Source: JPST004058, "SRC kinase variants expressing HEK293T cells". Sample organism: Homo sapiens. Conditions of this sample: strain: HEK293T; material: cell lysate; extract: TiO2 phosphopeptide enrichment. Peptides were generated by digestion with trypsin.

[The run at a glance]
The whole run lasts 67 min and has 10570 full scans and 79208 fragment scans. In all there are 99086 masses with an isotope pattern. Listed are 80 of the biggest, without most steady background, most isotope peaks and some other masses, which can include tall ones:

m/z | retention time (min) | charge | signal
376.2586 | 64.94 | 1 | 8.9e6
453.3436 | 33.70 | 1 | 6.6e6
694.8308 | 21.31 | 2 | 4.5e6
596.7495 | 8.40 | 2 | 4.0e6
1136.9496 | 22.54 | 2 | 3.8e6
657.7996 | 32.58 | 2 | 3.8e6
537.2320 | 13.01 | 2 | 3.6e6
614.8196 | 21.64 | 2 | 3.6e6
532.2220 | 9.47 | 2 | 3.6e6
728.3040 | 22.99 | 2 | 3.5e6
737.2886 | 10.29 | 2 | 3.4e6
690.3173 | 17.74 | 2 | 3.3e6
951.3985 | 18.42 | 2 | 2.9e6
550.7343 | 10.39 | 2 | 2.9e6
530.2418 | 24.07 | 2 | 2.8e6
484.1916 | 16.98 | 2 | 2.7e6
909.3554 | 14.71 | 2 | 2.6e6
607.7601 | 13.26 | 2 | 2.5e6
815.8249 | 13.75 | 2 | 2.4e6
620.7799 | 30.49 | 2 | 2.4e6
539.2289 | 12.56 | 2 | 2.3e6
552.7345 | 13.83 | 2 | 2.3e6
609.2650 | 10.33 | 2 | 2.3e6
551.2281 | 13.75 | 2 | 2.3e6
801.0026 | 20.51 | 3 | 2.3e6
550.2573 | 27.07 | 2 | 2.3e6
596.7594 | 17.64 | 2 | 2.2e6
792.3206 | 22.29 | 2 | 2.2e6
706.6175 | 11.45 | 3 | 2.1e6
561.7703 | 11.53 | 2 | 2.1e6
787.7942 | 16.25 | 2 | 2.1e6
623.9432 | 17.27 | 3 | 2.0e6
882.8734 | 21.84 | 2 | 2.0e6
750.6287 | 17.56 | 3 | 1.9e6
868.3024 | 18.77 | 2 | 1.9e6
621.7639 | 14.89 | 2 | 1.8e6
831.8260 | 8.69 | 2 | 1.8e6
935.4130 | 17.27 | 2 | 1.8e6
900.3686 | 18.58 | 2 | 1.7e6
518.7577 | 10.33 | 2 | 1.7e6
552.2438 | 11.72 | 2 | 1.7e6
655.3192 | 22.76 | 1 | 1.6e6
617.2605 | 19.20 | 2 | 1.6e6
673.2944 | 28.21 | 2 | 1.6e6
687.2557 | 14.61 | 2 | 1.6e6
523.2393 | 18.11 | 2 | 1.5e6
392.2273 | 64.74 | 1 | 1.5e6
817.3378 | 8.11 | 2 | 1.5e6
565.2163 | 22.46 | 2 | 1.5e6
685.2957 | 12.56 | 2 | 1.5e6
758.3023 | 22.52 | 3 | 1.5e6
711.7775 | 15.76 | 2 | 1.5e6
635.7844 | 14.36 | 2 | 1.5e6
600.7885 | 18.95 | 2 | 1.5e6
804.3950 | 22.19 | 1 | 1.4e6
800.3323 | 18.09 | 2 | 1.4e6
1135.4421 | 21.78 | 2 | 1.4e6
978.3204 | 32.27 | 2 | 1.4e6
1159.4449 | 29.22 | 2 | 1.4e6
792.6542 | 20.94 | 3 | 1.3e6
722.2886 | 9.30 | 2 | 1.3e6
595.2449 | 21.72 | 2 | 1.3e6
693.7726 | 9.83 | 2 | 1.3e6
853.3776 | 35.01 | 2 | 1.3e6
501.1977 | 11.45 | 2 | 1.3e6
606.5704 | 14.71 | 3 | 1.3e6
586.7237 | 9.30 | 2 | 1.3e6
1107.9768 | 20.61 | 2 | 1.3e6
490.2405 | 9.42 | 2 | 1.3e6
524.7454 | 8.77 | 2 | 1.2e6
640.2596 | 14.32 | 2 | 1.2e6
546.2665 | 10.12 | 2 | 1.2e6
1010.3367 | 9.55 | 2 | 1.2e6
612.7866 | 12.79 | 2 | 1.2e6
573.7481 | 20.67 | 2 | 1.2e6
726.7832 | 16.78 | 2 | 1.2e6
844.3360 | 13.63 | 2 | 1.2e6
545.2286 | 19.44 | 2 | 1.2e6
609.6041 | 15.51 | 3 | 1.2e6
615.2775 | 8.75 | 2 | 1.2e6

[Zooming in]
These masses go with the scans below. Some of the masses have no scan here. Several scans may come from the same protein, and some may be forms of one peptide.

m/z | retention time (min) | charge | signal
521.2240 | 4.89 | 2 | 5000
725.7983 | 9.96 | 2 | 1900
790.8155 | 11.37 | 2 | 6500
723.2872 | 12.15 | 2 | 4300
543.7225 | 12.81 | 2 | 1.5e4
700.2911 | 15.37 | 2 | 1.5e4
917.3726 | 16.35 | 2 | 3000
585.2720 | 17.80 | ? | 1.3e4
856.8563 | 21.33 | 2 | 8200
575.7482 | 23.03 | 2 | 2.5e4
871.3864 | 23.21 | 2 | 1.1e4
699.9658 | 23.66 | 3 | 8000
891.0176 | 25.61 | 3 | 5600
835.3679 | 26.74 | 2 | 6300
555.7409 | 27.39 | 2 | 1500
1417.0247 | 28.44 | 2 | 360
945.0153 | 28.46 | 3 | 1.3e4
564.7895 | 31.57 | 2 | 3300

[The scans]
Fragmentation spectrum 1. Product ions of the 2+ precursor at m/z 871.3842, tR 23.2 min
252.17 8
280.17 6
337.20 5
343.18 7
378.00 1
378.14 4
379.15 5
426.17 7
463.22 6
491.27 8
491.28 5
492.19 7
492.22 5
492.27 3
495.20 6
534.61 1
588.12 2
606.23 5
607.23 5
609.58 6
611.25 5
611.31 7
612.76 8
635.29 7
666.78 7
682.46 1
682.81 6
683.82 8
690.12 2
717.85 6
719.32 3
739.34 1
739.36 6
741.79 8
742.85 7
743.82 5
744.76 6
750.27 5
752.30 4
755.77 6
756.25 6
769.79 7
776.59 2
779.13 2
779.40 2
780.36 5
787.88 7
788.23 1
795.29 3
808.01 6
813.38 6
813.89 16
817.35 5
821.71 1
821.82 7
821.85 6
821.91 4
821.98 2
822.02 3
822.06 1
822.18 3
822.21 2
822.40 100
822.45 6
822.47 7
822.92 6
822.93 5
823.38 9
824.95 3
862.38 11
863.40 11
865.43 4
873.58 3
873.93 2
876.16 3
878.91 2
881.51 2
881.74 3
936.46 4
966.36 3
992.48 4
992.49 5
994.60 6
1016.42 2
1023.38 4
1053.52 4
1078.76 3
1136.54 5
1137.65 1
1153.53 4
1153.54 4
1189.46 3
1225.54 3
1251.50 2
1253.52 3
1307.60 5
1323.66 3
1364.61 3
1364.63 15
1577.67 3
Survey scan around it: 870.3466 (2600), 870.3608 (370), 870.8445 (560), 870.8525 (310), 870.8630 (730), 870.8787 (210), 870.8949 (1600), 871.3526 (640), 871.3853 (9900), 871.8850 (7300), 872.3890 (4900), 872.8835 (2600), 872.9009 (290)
Interpretation: S(+79.97)PLGGGGGSGASSQAAC(+57.02)LK, very strong
Annotated peaks:
* 280.17 = b3-H3PO4
* 378.14 = b3
* 491.27 = y4
* 492.19 = b5
* 606.23 = b7
* 682.81 = y16++
* 739.36 = y17++
* 750.27 = b9
* 780.36 = b11-H3PO4
* 787.88 = y18++
* 822.40 = parent-H3PO4++
* 862.38 = parent-H2O++
* 992.48 = y10
* 1136.54 = y12
* 1153.53 = b15-H3PO4
* 1251.50 = b15
* 1307.60 = y15
* 1364.63 = y16

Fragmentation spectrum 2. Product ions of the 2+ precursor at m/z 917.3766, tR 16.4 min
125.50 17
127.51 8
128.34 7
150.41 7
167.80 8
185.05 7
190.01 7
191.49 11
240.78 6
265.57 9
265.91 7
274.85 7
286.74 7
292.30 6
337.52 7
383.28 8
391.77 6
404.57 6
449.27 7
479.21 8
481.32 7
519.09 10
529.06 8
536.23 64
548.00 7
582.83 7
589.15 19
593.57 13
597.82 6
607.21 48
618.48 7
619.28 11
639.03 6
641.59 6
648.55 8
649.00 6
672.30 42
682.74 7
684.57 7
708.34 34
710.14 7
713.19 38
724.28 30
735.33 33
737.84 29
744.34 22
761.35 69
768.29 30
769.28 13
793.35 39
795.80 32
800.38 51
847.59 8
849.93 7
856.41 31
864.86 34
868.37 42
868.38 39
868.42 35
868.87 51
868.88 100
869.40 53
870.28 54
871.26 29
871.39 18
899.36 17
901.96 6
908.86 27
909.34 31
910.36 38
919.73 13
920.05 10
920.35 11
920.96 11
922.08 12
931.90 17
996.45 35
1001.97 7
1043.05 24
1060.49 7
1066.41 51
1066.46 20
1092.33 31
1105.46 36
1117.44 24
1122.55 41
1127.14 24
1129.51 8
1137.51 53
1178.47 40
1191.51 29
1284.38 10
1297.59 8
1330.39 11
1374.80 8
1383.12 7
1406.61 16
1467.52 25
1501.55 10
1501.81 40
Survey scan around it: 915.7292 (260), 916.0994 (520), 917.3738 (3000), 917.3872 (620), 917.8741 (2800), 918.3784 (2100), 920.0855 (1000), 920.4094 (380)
Interpretation: VC(+57.02)RNS(+79.97)APASVS(+79.97)PDGTR, moderate; VC(+57.02)RNS(+79.97)APAS(+79.97)VSPDGTR, very weak
Localization is not certain.
Annotated peaks for the first candidate:
* 768.29 = b6
* 800.38 = y8-H3PO4
* 868.38 = parent-H3PO4++
* 908.86 = parent-NH3++
* 1066.46 = y10
* 1105.46 = b10-NH3
* 1137.51 = y11
* 1191.51 = b11-H3PO4
* 1501.55 = b13

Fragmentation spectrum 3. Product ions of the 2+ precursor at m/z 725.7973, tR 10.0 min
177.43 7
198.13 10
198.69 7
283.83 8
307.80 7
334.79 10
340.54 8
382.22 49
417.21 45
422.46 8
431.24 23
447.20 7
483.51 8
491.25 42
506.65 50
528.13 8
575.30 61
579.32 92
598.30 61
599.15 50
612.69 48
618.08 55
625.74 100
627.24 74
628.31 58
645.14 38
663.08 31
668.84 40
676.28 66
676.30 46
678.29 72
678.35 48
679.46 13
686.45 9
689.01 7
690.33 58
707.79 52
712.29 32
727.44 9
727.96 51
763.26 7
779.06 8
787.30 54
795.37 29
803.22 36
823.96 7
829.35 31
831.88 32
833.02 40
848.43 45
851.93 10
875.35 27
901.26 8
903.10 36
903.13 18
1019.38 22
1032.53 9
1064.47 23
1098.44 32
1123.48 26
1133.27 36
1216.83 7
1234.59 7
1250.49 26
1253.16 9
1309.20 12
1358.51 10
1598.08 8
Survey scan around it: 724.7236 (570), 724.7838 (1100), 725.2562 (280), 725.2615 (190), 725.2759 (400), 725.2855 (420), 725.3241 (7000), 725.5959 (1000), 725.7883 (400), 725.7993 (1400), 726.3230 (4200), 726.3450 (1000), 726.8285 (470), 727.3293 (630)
Interpretation: VTSEY(+79.97)TDGSQQR, weak; VTS(+79.97)EYTDGSQQR, very weak
Localization is not certain.
Annotated peaks for the first candidate:
* 431.24 = y3
* 575.30 = y5
* 676.28 = y11++
* 690.33 = y6
* 1250.49 = y10

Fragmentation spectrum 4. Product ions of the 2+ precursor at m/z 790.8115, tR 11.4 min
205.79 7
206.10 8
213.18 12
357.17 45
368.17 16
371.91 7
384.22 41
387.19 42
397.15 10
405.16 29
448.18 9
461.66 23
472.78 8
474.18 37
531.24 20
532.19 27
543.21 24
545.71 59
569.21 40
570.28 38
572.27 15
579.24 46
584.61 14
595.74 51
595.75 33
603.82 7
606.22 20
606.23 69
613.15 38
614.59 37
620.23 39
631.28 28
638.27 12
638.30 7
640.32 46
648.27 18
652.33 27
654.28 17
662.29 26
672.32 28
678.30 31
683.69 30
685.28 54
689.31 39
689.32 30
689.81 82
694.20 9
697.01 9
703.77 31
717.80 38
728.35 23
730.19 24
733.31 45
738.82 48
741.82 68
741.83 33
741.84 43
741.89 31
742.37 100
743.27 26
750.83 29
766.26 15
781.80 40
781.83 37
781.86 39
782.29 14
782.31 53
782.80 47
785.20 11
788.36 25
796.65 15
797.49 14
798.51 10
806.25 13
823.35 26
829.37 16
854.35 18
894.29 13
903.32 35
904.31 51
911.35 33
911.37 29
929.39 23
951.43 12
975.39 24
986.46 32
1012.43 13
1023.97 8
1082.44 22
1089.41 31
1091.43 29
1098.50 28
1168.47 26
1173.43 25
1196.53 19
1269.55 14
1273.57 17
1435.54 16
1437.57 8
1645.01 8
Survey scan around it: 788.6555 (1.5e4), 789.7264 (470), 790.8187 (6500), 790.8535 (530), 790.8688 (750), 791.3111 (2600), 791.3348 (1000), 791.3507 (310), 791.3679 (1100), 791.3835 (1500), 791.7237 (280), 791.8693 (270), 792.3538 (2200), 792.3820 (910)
Interpretation: SSSETSVHC(+57.02)TSY(+79.97)R, strong
Annotated peaks:
* 474.18 = b5-H2O
* 579.24 = b6
* 595.74 = y9++
* 606.23 = y4
* 678.30 = b7
* 703.77 = y11++
* 741.82 = parent-H3PO4++
* 766.26 = y5
* 781.80 = parent-H2O++
* 782.29 = parent-NH3++
* 903.32 = y6
* 975.39 = b9
* 1089.41 = y8
* 1173.43 = y9-NH3

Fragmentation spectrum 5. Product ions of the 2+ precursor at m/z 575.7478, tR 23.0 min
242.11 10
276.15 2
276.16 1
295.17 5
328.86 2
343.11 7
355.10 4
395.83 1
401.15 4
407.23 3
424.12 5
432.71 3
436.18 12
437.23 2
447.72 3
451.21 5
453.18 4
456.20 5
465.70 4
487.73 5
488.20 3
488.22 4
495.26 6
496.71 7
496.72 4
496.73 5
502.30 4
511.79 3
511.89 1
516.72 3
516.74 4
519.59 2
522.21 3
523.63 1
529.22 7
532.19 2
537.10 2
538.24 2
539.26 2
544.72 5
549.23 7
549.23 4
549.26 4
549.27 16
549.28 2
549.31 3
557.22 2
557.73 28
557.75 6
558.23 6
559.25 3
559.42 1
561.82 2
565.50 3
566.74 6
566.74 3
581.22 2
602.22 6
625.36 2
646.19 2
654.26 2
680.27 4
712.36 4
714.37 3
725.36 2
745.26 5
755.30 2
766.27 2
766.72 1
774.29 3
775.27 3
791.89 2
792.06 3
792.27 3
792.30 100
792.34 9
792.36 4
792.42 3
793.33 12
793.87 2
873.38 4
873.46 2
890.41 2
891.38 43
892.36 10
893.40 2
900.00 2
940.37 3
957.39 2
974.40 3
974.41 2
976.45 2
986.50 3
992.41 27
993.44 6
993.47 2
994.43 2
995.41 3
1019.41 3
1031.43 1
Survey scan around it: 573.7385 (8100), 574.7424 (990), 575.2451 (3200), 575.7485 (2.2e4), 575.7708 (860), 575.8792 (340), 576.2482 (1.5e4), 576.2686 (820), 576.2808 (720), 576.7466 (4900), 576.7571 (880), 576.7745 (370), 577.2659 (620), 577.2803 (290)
Interpretation: GTTVY(+79.97)LC(+57.02)EK, very strong
Annotated peaks:
* 242.11 = b3-H2O
* 276.16 = y2
* 436.18 = y3
* 488.20 = y7-NH3++
* 496.71 = y7++
* 538.24 = y8-H2O++
* 549.27 = y4
* 566.74 = parent-H2O++
* 602.22 = b5
* 646.19 = internal-Y(+79.97)LC(+57.02)E
* 774.29 = y5-H2O
* 775.27 = y5-NH3
* 792.30 = y5
* 891.38 = y6
* 974.41 = y7-H2O
* 992.41 = y7

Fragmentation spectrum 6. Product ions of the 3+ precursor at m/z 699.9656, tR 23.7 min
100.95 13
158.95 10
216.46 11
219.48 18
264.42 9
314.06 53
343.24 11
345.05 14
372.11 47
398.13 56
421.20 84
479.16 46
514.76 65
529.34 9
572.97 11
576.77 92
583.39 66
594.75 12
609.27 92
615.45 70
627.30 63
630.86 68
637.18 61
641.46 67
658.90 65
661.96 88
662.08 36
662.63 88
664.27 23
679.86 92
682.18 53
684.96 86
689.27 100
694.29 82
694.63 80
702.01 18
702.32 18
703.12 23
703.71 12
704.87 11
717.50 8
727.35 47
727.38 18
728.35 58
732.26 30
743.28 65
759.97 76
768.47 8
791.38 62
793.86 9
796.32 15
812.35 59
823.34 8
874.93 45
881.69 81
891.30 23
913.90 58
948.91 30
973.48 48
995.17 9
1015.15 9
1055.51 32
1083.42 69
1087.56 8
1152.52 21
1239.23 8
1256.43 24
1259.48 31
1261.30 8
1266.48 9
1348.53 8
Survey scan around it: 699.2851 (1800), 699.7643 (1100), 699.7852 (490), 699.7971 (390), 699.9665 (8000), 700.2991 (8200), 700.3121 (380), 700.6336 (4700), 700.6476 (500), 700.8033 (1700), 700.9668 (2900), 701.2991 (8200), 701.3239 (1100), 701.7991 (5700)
Interpretation: DSAY(+79.97)QSITHY(+79.97)RPVSASR, weak; DS(+79.97)AYQSITHY(+79.97)RPVSASR, very weak
Localization is not certain.
Annotated peaks for the first candidate:
* 576.77 = y9++
* 627.30 = y10++
* 694.29 = parent-NH3+++
* 727.35 = y12++
* 791.38 = y13++
* 1083.42 = b9
* 1152.52 = y9

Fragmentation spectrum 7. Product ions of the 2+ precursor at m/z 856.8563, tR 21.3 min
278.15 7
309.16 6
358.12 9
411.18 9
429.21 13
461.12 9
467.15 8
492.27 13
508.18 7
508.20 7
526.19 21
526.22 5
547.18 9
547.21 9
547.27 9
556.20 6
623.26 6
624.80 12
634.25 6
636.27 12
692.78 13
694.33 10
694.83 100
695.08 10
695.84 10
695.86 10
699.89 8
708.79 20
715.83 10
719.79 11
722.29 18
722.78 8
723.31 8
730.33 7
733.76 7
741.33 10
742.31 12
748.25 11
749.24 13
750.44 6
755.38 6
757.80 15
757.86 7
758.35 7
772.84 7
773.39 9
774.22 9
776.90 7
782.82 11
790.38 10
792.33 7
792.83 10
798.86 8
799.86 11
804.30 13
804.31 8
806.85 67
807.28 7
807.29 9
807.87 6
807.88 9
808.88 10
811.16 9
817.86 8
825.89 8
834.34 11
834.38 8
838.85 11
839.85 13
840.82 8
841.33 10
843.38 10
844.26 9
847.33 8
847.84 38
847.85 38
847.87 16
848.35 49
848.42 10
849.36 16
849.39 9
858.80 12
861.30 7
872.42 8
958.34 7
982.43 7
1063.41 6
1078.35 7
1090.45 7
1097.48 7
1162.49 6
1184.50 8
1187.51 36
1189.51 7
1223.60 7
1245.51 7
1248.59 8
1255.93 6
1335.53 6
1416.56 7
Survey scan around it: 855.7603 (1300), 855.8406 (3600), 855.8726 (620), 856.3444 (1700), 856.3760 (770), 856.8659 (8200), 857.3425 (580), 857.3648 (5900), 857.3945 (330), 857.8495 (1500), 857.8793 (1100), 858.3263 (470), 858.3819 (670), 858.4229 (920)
Interpretation: ESKT(+79.97)PPPYSVY(+79.97)ER, very weak; ESKT(+79.97)PPPY(+79.97)SVYER, very weak; ES(+79.97)KTPPPYSVY(+79.97)ER, very weak; ES(+79.97)KTPPPY(+79.97)SVYER, very weak
Localization is not certain.
Annotated peaks for the first candidate:
* 508.18 = b4-H2O
* 526.19 = b4
* 547.18 = y3
* 792.33 = y12++
* 792.83 = y12++ M+1
* 807.87 = parent-H3PO4++
* 847.84 = parent-H2O++
* 848.35 = parent-NH3++
* 1090.45 = y8
* 1187.51 = y9

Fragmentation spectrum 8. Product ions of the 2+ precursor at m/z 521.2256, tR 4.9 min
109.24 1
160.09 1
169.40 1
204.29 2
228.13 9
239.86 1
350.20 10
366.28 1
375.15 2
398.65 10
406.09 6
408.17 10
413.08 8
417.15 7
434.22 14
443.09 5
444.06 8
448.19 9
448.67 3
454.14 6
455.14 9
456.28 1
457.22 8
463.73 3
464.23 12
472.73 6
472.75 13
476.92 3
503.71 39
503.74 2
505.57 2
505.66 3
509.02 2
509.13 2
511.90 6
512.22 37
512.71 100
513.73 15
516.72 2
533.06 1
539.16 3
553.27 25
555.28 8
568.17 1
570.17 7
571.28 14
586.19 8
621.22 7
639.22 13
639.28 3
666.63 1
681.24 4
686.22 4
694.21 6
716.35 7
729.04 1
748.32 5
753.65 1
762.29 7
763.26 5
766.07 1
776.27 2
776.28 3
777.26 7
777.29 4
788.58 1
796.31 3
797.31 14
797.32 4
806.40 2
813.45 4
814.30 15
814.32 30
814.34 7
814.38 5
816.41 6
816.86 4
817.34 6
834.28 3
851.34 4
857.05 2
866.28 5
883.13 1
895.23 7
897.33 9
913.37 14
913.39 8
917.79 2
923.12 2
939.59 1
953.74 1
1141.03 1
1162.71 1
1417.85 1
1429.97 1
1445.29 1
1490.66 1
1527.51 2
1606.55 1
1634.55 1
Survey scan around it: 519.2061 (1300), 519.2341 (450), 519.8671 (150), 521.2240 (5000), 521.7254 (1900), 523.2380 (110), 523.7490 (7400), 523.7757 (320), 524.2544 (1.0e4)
Interpretation: QVY(+79.97)DAHTK, strong
Annotated peaks:
* 228.13 = b2
* 398.65 = y6-H2O++
* 448.19 = y7-H2O++
* 454.14 = b3-NH3
* 512.22 = parent-H2O++
* 512.71 = parent-NH3++
* 553.27 = y5-H2O
* 568.17 = b4-H2O
* 571.28 = y5
* 586.19 = b4
* 639.22 = b5-H2O
* 776.27 = b6-H2O
* 777.26 = b6-NH3
* 796.31 = y6-H2O
* 797.32 = y6-H2O M+1
* 814.32 = y6
* 913.39 = y7

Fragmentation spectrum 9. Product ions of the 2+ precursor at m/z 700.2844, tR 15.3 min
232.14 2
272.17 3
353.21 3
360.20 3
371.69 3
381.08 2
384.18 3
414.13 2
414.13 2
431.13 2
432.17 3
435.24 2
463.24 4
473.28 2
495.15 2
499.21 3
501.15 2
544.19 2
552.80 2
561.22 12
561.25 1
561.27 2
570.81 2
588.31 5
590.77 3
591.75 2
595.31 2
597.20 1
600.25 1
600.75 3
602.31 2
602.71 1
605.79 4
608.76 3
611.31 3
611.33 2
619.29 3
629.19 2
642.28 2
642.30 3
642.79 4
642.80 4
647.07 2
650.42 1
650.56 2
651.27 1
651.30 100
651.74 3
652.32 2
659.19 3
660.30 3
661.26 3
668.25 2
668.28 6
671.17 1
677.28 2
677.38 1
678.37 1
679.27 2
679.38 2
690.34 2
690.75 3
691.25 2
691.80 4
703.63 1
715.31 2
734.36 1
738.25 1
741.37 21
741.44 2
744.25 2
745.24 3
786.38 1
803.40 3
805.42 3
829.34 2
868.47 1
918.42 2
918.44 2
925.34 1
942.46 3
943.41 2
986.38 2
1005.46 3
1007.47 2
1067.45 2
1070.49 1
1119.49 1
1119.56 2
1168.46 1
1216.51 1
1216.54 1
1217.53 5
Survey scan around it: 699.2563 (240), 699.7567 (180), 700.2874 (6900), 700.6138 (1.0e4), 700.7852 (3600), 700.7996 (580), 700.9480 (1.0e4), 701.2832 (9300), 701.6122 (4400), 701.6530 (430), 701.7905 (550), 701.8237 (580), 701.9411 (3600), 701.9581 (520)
Interpretation: unknown

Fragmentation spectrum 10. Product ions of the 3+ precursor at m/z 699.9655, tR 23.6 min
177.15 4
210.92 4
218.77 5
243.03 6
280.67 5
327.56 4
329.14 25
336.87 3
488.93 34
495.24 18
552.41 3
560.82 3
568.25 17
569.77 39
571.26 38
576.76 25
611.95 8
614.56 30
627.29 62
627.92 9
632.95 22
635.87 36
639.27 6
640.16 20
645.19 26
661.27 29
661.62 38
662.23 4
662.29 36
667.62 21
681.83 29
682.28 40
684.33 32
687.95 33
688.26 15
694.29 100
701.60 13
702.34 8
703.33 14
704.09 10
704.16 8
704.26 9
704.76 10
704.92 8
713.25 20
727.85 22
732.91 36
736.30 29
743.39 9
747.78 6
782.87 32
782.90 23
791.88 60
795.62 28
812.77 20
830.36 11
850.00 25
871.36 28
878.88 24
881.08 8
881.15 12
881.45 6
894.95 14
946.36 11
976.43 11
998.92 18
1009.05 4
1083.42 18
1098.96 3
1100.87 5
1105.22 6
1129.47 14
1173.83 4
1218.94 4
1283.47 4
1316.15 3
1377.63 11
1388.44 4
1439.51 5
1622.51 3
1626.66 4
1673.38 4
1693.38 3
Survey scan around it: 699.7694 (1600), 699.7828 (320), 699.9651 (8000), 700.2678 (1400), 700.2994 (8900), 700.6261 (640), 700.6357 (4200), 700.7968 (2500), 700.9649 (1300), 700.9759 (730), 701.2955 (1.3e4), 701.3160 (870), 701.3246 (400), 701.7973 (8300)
Interpretation: DSAY(+79.97)QSITHY(+79.97)RPVSASR, moderate; DS(+79.97)AYQSITHY(+79.97)RPVSASR, very weak
Localization is not certain.
Annotated peaks for the first candidate:
* 568.25 = y9-NH3++
* 576.76 = y9++
* 627.29 = y10++
* 645.19 = b5
* 661.62 = y16+++
* 694.29 = parent-NH3+++
* 782.87 = y13-NH3++
* 946.36 = b8
* 1083.42 = b9

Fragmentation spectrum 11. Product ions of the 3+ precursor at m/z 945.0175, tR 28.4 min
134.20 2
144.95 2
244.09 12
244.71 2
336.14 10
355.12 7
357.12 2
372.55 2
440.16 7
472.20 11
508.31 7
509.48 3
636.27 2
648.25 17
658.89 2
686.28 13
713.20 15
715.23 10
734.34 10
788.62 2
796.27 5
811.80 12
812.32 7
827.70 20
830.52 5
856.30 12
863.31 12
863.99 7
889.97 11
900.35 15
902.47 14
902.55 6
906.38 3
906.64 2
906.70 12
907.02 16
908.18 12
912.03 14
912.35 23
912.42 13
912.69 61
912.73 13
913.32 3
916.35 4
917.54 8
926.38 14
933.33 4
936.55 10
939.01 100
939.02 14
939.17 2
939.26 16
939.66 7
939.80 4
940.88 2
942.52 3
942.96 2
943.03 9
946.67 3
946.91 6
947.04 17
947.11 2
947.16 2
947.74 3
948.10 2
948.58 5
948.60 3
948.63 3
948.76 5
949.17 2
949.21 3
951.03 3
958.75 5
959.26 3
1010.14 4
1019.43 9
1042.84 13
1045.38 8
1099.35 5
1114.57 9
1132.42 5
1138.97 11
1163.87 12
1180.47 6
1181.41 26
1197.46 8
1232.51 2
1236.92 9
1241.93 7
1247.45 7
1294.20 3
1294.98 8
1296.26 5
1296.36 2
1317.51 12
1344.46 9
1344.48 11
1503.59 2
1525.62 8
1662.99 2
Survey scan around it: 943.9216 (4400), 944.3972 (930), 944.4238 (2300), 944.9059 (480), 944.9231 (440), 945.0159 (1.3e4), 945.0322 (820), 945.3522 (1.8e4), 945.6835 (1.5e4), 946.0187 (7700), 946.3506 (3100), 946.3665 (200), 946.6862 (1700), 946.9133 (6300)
Interpretation: ENVEY(+79.97)IEREES(+79.97)DGEY(+79.97)DEFGRK, very strong
Annotated peaks:
* 244.09 = b2
* 472.20 = b4
* 648.25 = y10++
* 686.28 = b10++
* 715.23 = b5
* 734.34 = y6-NH3
* 796.27 = y12++
* 811.80 = y13-H3PO4++
* 912.35 = parent-H3PO4+++
* 912.69 = parent-H3PO4+++ M+1
* 939.01 = parent-H2O+++
* 1099.35 = b16++
* 1132.42 = y17-H3PO4++
* 1163.87 = b17++
* 1180.47 = y9
* 1181.41 = y17++
* 1236.92 = y18-H2O++
* 1294.98 = b20-H3PO4++

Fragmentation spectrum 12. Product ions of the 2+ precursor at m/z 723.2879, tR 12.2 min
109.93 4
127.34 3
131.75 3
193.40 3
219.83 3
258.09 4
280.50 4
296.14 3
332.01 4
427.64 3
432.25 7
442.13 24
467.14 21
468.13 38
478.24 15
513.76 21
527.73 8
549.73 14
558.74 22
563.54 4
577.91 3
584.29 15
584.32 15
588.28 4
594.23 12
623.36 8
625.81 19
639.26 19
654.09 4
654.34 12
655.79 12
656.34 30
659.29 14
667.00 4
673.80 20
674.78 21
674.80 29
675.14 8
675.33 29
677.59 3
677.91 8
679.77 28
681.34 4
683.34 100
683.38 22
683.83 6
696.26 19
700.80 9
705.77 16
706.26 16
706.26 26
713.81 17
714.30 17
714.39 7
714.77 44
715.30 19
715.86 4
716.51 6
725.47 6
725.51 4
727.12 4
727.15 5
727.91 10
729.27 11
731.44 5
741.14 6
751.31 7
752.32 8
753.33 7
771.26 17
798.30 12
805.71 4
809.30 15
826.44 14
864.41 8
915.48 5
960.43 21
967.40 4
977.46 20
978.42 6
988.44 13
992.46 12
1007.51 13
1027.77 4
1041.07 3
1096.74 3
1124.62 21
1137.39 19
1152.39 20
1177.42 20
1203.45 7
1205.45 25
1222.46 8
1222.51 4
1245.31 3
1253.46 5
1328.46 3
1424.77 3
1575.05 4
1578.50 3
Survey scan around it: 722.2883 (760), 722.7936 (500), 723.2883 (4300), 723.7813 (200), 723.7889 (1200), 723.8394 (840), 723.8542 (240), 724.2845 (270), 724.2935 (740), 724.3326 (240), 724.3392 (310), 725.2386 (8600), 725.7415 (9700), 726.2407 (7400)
Interpretation: SHY(+79.97)NINC(+57.02)NSTR, strong
Annotated peaks:
* 468.13 = b3
* 679.77 = y10++
* 714.77 = parent-NH3++
* 751.31 = y6
* 809.30 = b6
* 864.41 = y7
* 960.43 = y8-H2O
* 978.42 = y8
* 1152.39 = b9-H2O
* 1203.45 = y9-H2O
* 1253.46 = b10-H2O

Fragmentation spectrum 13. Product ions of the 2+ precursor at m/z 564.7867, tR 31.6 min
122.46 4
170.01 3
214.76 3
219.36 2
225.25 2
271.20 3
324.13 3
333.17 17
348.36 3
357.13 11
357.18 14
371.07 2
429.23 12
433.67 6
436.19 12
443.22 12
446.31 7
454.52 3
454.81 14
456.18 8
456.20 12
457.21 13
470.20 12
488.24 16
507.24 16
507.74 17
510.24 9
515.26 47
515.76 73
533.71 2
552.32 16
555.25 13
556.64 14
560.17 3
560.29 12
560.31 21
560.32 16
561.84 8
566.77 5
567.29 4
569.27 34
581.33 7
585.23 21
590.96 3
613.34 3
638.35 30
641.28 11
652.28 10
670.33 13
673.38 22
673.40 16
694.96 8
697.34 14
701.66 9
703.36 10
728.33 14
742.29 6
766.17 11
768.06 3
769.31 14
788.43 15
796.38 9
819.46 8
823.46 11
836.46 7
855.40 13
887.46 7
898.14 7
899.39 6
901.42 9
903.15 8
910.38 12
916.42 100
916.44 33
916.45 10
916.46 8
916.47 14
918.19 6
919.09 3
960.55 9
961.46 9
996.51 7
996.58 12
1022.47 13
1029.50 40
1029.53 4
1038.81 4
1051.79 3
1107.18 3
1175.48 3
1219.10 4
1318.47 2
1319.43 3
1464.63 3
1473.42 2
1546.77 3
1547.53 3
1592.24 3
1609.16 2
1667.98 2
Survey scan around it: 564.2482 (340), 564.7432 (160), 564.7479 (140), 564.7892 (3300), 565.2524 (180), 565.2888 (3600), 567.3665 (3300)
Interpretation: VLY(+79.97)LVQGEK, very strong
Annotated peaks:
* 333.17 = y3
* 443.22 = y4-H2O
* 456.18 = b3
* 470.20 = internal-LY(+79.97)L
* 515.26 = y8++
* 560.31 = y5
* 569.27 = b4
* 673.38 = y6
* 899.39 = y7-NH3
* 916.42 = y7
* 1029.50 = y8

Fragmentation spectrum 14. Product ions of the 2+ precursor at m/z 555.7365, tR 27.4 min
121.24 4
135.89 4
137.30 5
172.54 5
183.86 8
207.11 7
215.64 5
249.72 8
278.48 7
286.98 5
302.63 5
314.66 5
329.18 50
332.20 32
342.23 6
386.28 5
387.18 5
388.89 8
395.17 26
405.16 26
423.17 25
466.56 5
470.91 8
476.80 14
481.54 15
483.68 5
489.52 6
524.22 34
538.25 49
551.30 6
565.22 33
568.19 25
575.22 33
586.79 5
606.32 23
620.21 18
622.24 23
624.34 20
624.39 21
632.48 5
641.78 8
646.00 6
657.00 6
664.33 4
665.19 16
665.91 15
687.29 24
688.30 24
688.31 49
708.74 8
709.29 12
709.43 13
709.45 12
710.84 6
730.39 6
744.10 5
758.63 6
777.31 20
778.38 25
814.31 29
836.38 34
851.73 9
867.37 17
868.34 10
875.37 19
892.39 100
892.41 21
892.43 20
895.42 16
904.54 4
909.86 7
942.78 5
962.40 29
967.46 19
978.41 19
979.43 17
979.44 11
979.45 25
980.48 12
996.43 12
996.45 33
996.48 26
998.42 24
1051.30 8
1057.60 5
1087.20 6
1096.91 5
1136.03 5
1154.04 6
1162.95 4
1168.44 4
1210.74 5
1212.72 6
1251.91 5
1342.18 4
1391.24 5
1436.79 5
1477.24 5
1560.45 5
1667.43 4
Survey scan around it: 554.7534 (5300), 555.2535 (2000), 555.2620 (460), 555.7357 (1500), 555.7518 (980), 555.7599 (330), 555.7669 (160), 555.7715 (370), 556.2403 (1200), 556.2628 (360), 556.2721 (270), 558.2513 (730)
Interpretation: MSGFIY(+79.97)QGK, very strong
Annotated peaks:
* 332.20 = y3
* 395.17 = a4
* 405.16 = b4-H2O
* 423.17 = b4
* 575.22 = y4
* 688.31 = y5
* 875.37 = y7-NH3
* 892.39 = y7
* 962.40 = y8-NH3
* 979.43 = y8

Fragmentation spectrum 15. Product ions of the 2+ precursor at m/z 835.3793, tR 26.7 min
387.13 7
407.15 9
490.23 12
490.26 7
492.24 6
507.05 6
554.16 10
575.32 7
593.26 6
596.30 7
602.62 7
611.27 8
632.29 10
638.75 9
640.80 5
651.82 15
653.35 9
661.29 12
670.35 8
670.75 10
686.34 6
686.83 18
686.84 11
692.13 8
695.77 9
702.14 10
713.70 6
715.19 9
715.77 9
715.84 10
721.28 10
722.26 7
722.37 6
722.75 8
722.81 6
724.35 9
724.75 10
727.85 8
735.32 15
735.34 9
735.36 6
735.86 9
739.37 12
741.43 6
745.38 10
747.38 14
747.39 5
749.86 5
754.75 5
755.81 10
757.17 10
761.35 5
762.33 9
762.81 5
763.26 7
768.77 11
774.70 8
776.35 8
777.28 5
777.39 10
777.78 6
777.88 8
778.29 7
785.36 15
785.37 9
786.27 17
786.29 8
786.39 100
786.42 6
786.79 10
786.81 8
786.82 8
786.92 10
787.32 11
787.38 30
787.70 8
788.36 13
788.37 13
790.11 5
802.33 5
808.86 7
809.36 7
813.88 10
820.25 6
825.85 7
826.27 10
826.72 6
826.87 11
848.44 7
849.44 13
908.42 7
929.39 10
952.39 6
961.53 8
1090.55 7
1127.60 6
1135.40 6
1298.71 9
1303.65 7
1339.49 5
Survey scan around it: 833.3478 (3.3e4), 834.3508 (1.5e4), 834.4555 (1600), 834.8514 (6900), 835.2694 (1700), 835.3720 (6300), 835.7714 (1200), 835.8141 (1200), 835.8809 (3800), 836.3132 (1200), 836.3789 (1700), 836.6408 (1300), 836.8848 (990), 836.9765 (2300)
Interpretation: TVS(+79.97)PDEITTRPMDK, very strong
Annotated peaks:
* 490.23 = y4
* 611.27 = b6-H3PO4
* 651.82 = y11++
* 686.34 = y12-H3PO4++
* 724.35 = b7-H3PO4
* 735.32 = y12++
* 735.86 = y13-H3PO4++
* 747.38 = y6
* 762.33 = b13++
* 776.35 = y13-NH3++
* 786.39 = parent-H3PO4++
* 826.87 = parent-NH3++
* 848.44 = y7
* 961.53 = y8
* 1090.55 = y9

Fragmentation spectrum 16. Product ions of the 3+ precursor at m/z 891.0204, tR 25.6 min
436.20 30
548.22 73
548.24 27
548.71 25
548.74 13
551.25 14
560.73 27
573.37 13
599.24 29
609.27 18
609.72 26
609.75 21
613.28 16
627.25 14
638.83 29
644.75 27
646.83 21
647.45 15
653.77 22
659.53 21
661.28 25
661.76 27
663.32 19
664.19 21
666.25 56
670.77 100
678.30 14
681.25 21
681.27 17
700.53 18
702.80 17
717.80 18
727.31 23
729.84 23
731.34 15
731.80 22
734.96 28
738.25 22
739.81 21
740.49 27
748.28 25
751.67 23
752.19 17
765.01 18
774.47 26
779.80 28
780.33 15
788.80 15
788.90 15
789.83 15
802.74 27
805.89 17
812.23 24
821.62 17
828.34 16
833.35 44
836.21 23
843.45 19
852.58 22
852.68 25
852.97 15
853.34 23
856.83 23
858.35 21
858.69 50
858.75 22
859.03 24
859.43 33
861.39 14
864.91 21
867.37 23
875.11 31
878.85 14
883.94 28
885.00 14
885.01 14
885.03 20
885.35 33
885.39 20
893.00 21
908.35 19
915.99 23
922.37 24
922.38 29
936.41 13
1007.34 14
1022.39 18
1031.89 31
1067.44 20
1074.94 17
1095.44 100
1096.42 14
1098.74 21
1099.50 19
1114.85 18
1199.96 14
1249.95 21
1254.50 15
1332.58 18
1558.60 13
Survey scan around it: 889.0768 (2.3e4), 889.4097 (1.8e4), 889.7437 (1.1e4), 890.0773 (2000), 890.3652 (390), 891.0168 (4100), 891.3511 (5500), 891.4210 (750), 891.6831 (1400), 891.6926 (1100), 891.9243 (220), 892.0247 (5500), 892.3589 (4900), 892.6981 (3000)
Interpretation: S(+79.97)RSLS(+79.97)NSNPDISGTPTS(+79.97)PDDEVR, very weak; SRSLS(+79.97)NS(+79.97)NPDISGTPTS(+79.97)PDDEVR, very weak; S(+79.97)RSLSNS(+79.97)NPDISGTPTS(+79.97)PDDEVR, very weak; S(+79.97)RS(+79.97)LSNSNPDISGTPTS(+79.97)PDDEVR, very weak
Localization is not certain.
Annotated peaks for the first candidate:
* 548.22 = y9++
* 560.73 = b10-H3PO4++
* 609.72 = b10++
* 627.25 = y11++
* 661.76 = y12-H2O++
* 666.25 = b11++
* 670.77 = y12++
* 727.31 = y13++
* 739.81 = b14-H3PO4++
* 779.80 = b14-H2O++
* 788.80 = b14++
* 828.34 = b15-H2O++
* 833.35 = y15++
* 858.35 = parent-H3PO4+++
* 858.69 = parent-H3PO4+++ M+1
* 878.85 = b16-H2O++
* 885.01 = parent-H2O+++
* 885.35 = parent-NH3+++
* 908.35 = b8-H3PO4
* 922.37 = b17-H3PO4++
* 1095.44 = y9
* 1199.96 = b22-H3PO4++
* 1558.60 = b14-H2O

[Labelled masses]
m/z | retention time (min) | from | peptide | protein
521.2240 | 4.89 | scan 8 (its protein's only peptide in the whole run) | QVY(+79.97)DAHTK | CAV1 (rests on one peptide)
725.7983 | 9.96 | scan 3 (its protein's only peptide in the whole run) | VTSEY(+79.97)TDGSQQR (uncertain) | MTUS1, if the peptide is right (rests on one peptide)
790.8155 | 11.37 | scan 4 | SSSETSVHC(+57.02)TSY(+79.97)R | AFF3
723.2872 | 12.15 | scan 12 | SHY(+79.97)NINC(+57.02)NSTR | DIAPH3
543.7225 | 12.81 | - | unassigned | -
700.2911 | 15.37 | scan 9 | unassigned | -
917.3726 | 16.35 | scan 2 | VC(+57.02)RNS(+79.97)APASVS(+79.97)PDGTR (site uncertain) | DOCK4
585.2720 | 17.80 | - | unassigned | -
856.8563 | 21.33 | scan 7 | ESKT(+79.97)PPPYSVY(+79.97)ER (site uncertain) | DOCK4
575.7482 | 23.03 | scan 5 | GTTVY(+79.97)LC(+57.02)EK | DIS3
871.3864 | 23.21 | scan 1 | S(+79.97)PLGGGGGSGASSQAAC(+57.02)LK | MSL1
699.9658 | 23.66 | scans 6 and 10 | DSAY(+79.97)QSITHY(+79.97)RPVSASR (site uncertain) | EMD
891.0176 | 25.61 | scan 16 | S(+79.97)RSLS(+79.97)NSNPDISGTPTS(+79.97)PDDEVR (only a guess) | DOCK7, if the peptide is right
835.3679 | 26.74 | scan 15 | TVS(+79.97)PDEITTRPMDK | KNL1
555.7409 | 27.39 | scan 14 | MSGFIY(+79.97)QGK | ARHGEF7 (or a close relative)
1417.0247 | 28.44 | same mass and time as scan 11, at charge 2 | ENVEY(+79.97)IEREES(+79.97)DGEY(+79.97)DEFGRK | ZRANB2
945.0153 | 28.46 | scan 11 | ENVEY(+79.97)IEREES(+79.97)DGEY(+79.97)DEFGRK | ZRANB2
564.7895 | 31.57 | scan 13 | VLY(+79.97)LVQGEK | DCTN4

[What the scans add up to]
- Scans 2 and 7: 2 peptides of Dedicator of cytokinesis protein 4 (DOCK4, Q8N1I0). These scans cover residues 1610-1625 and 1896-1908 of its 1966 residues.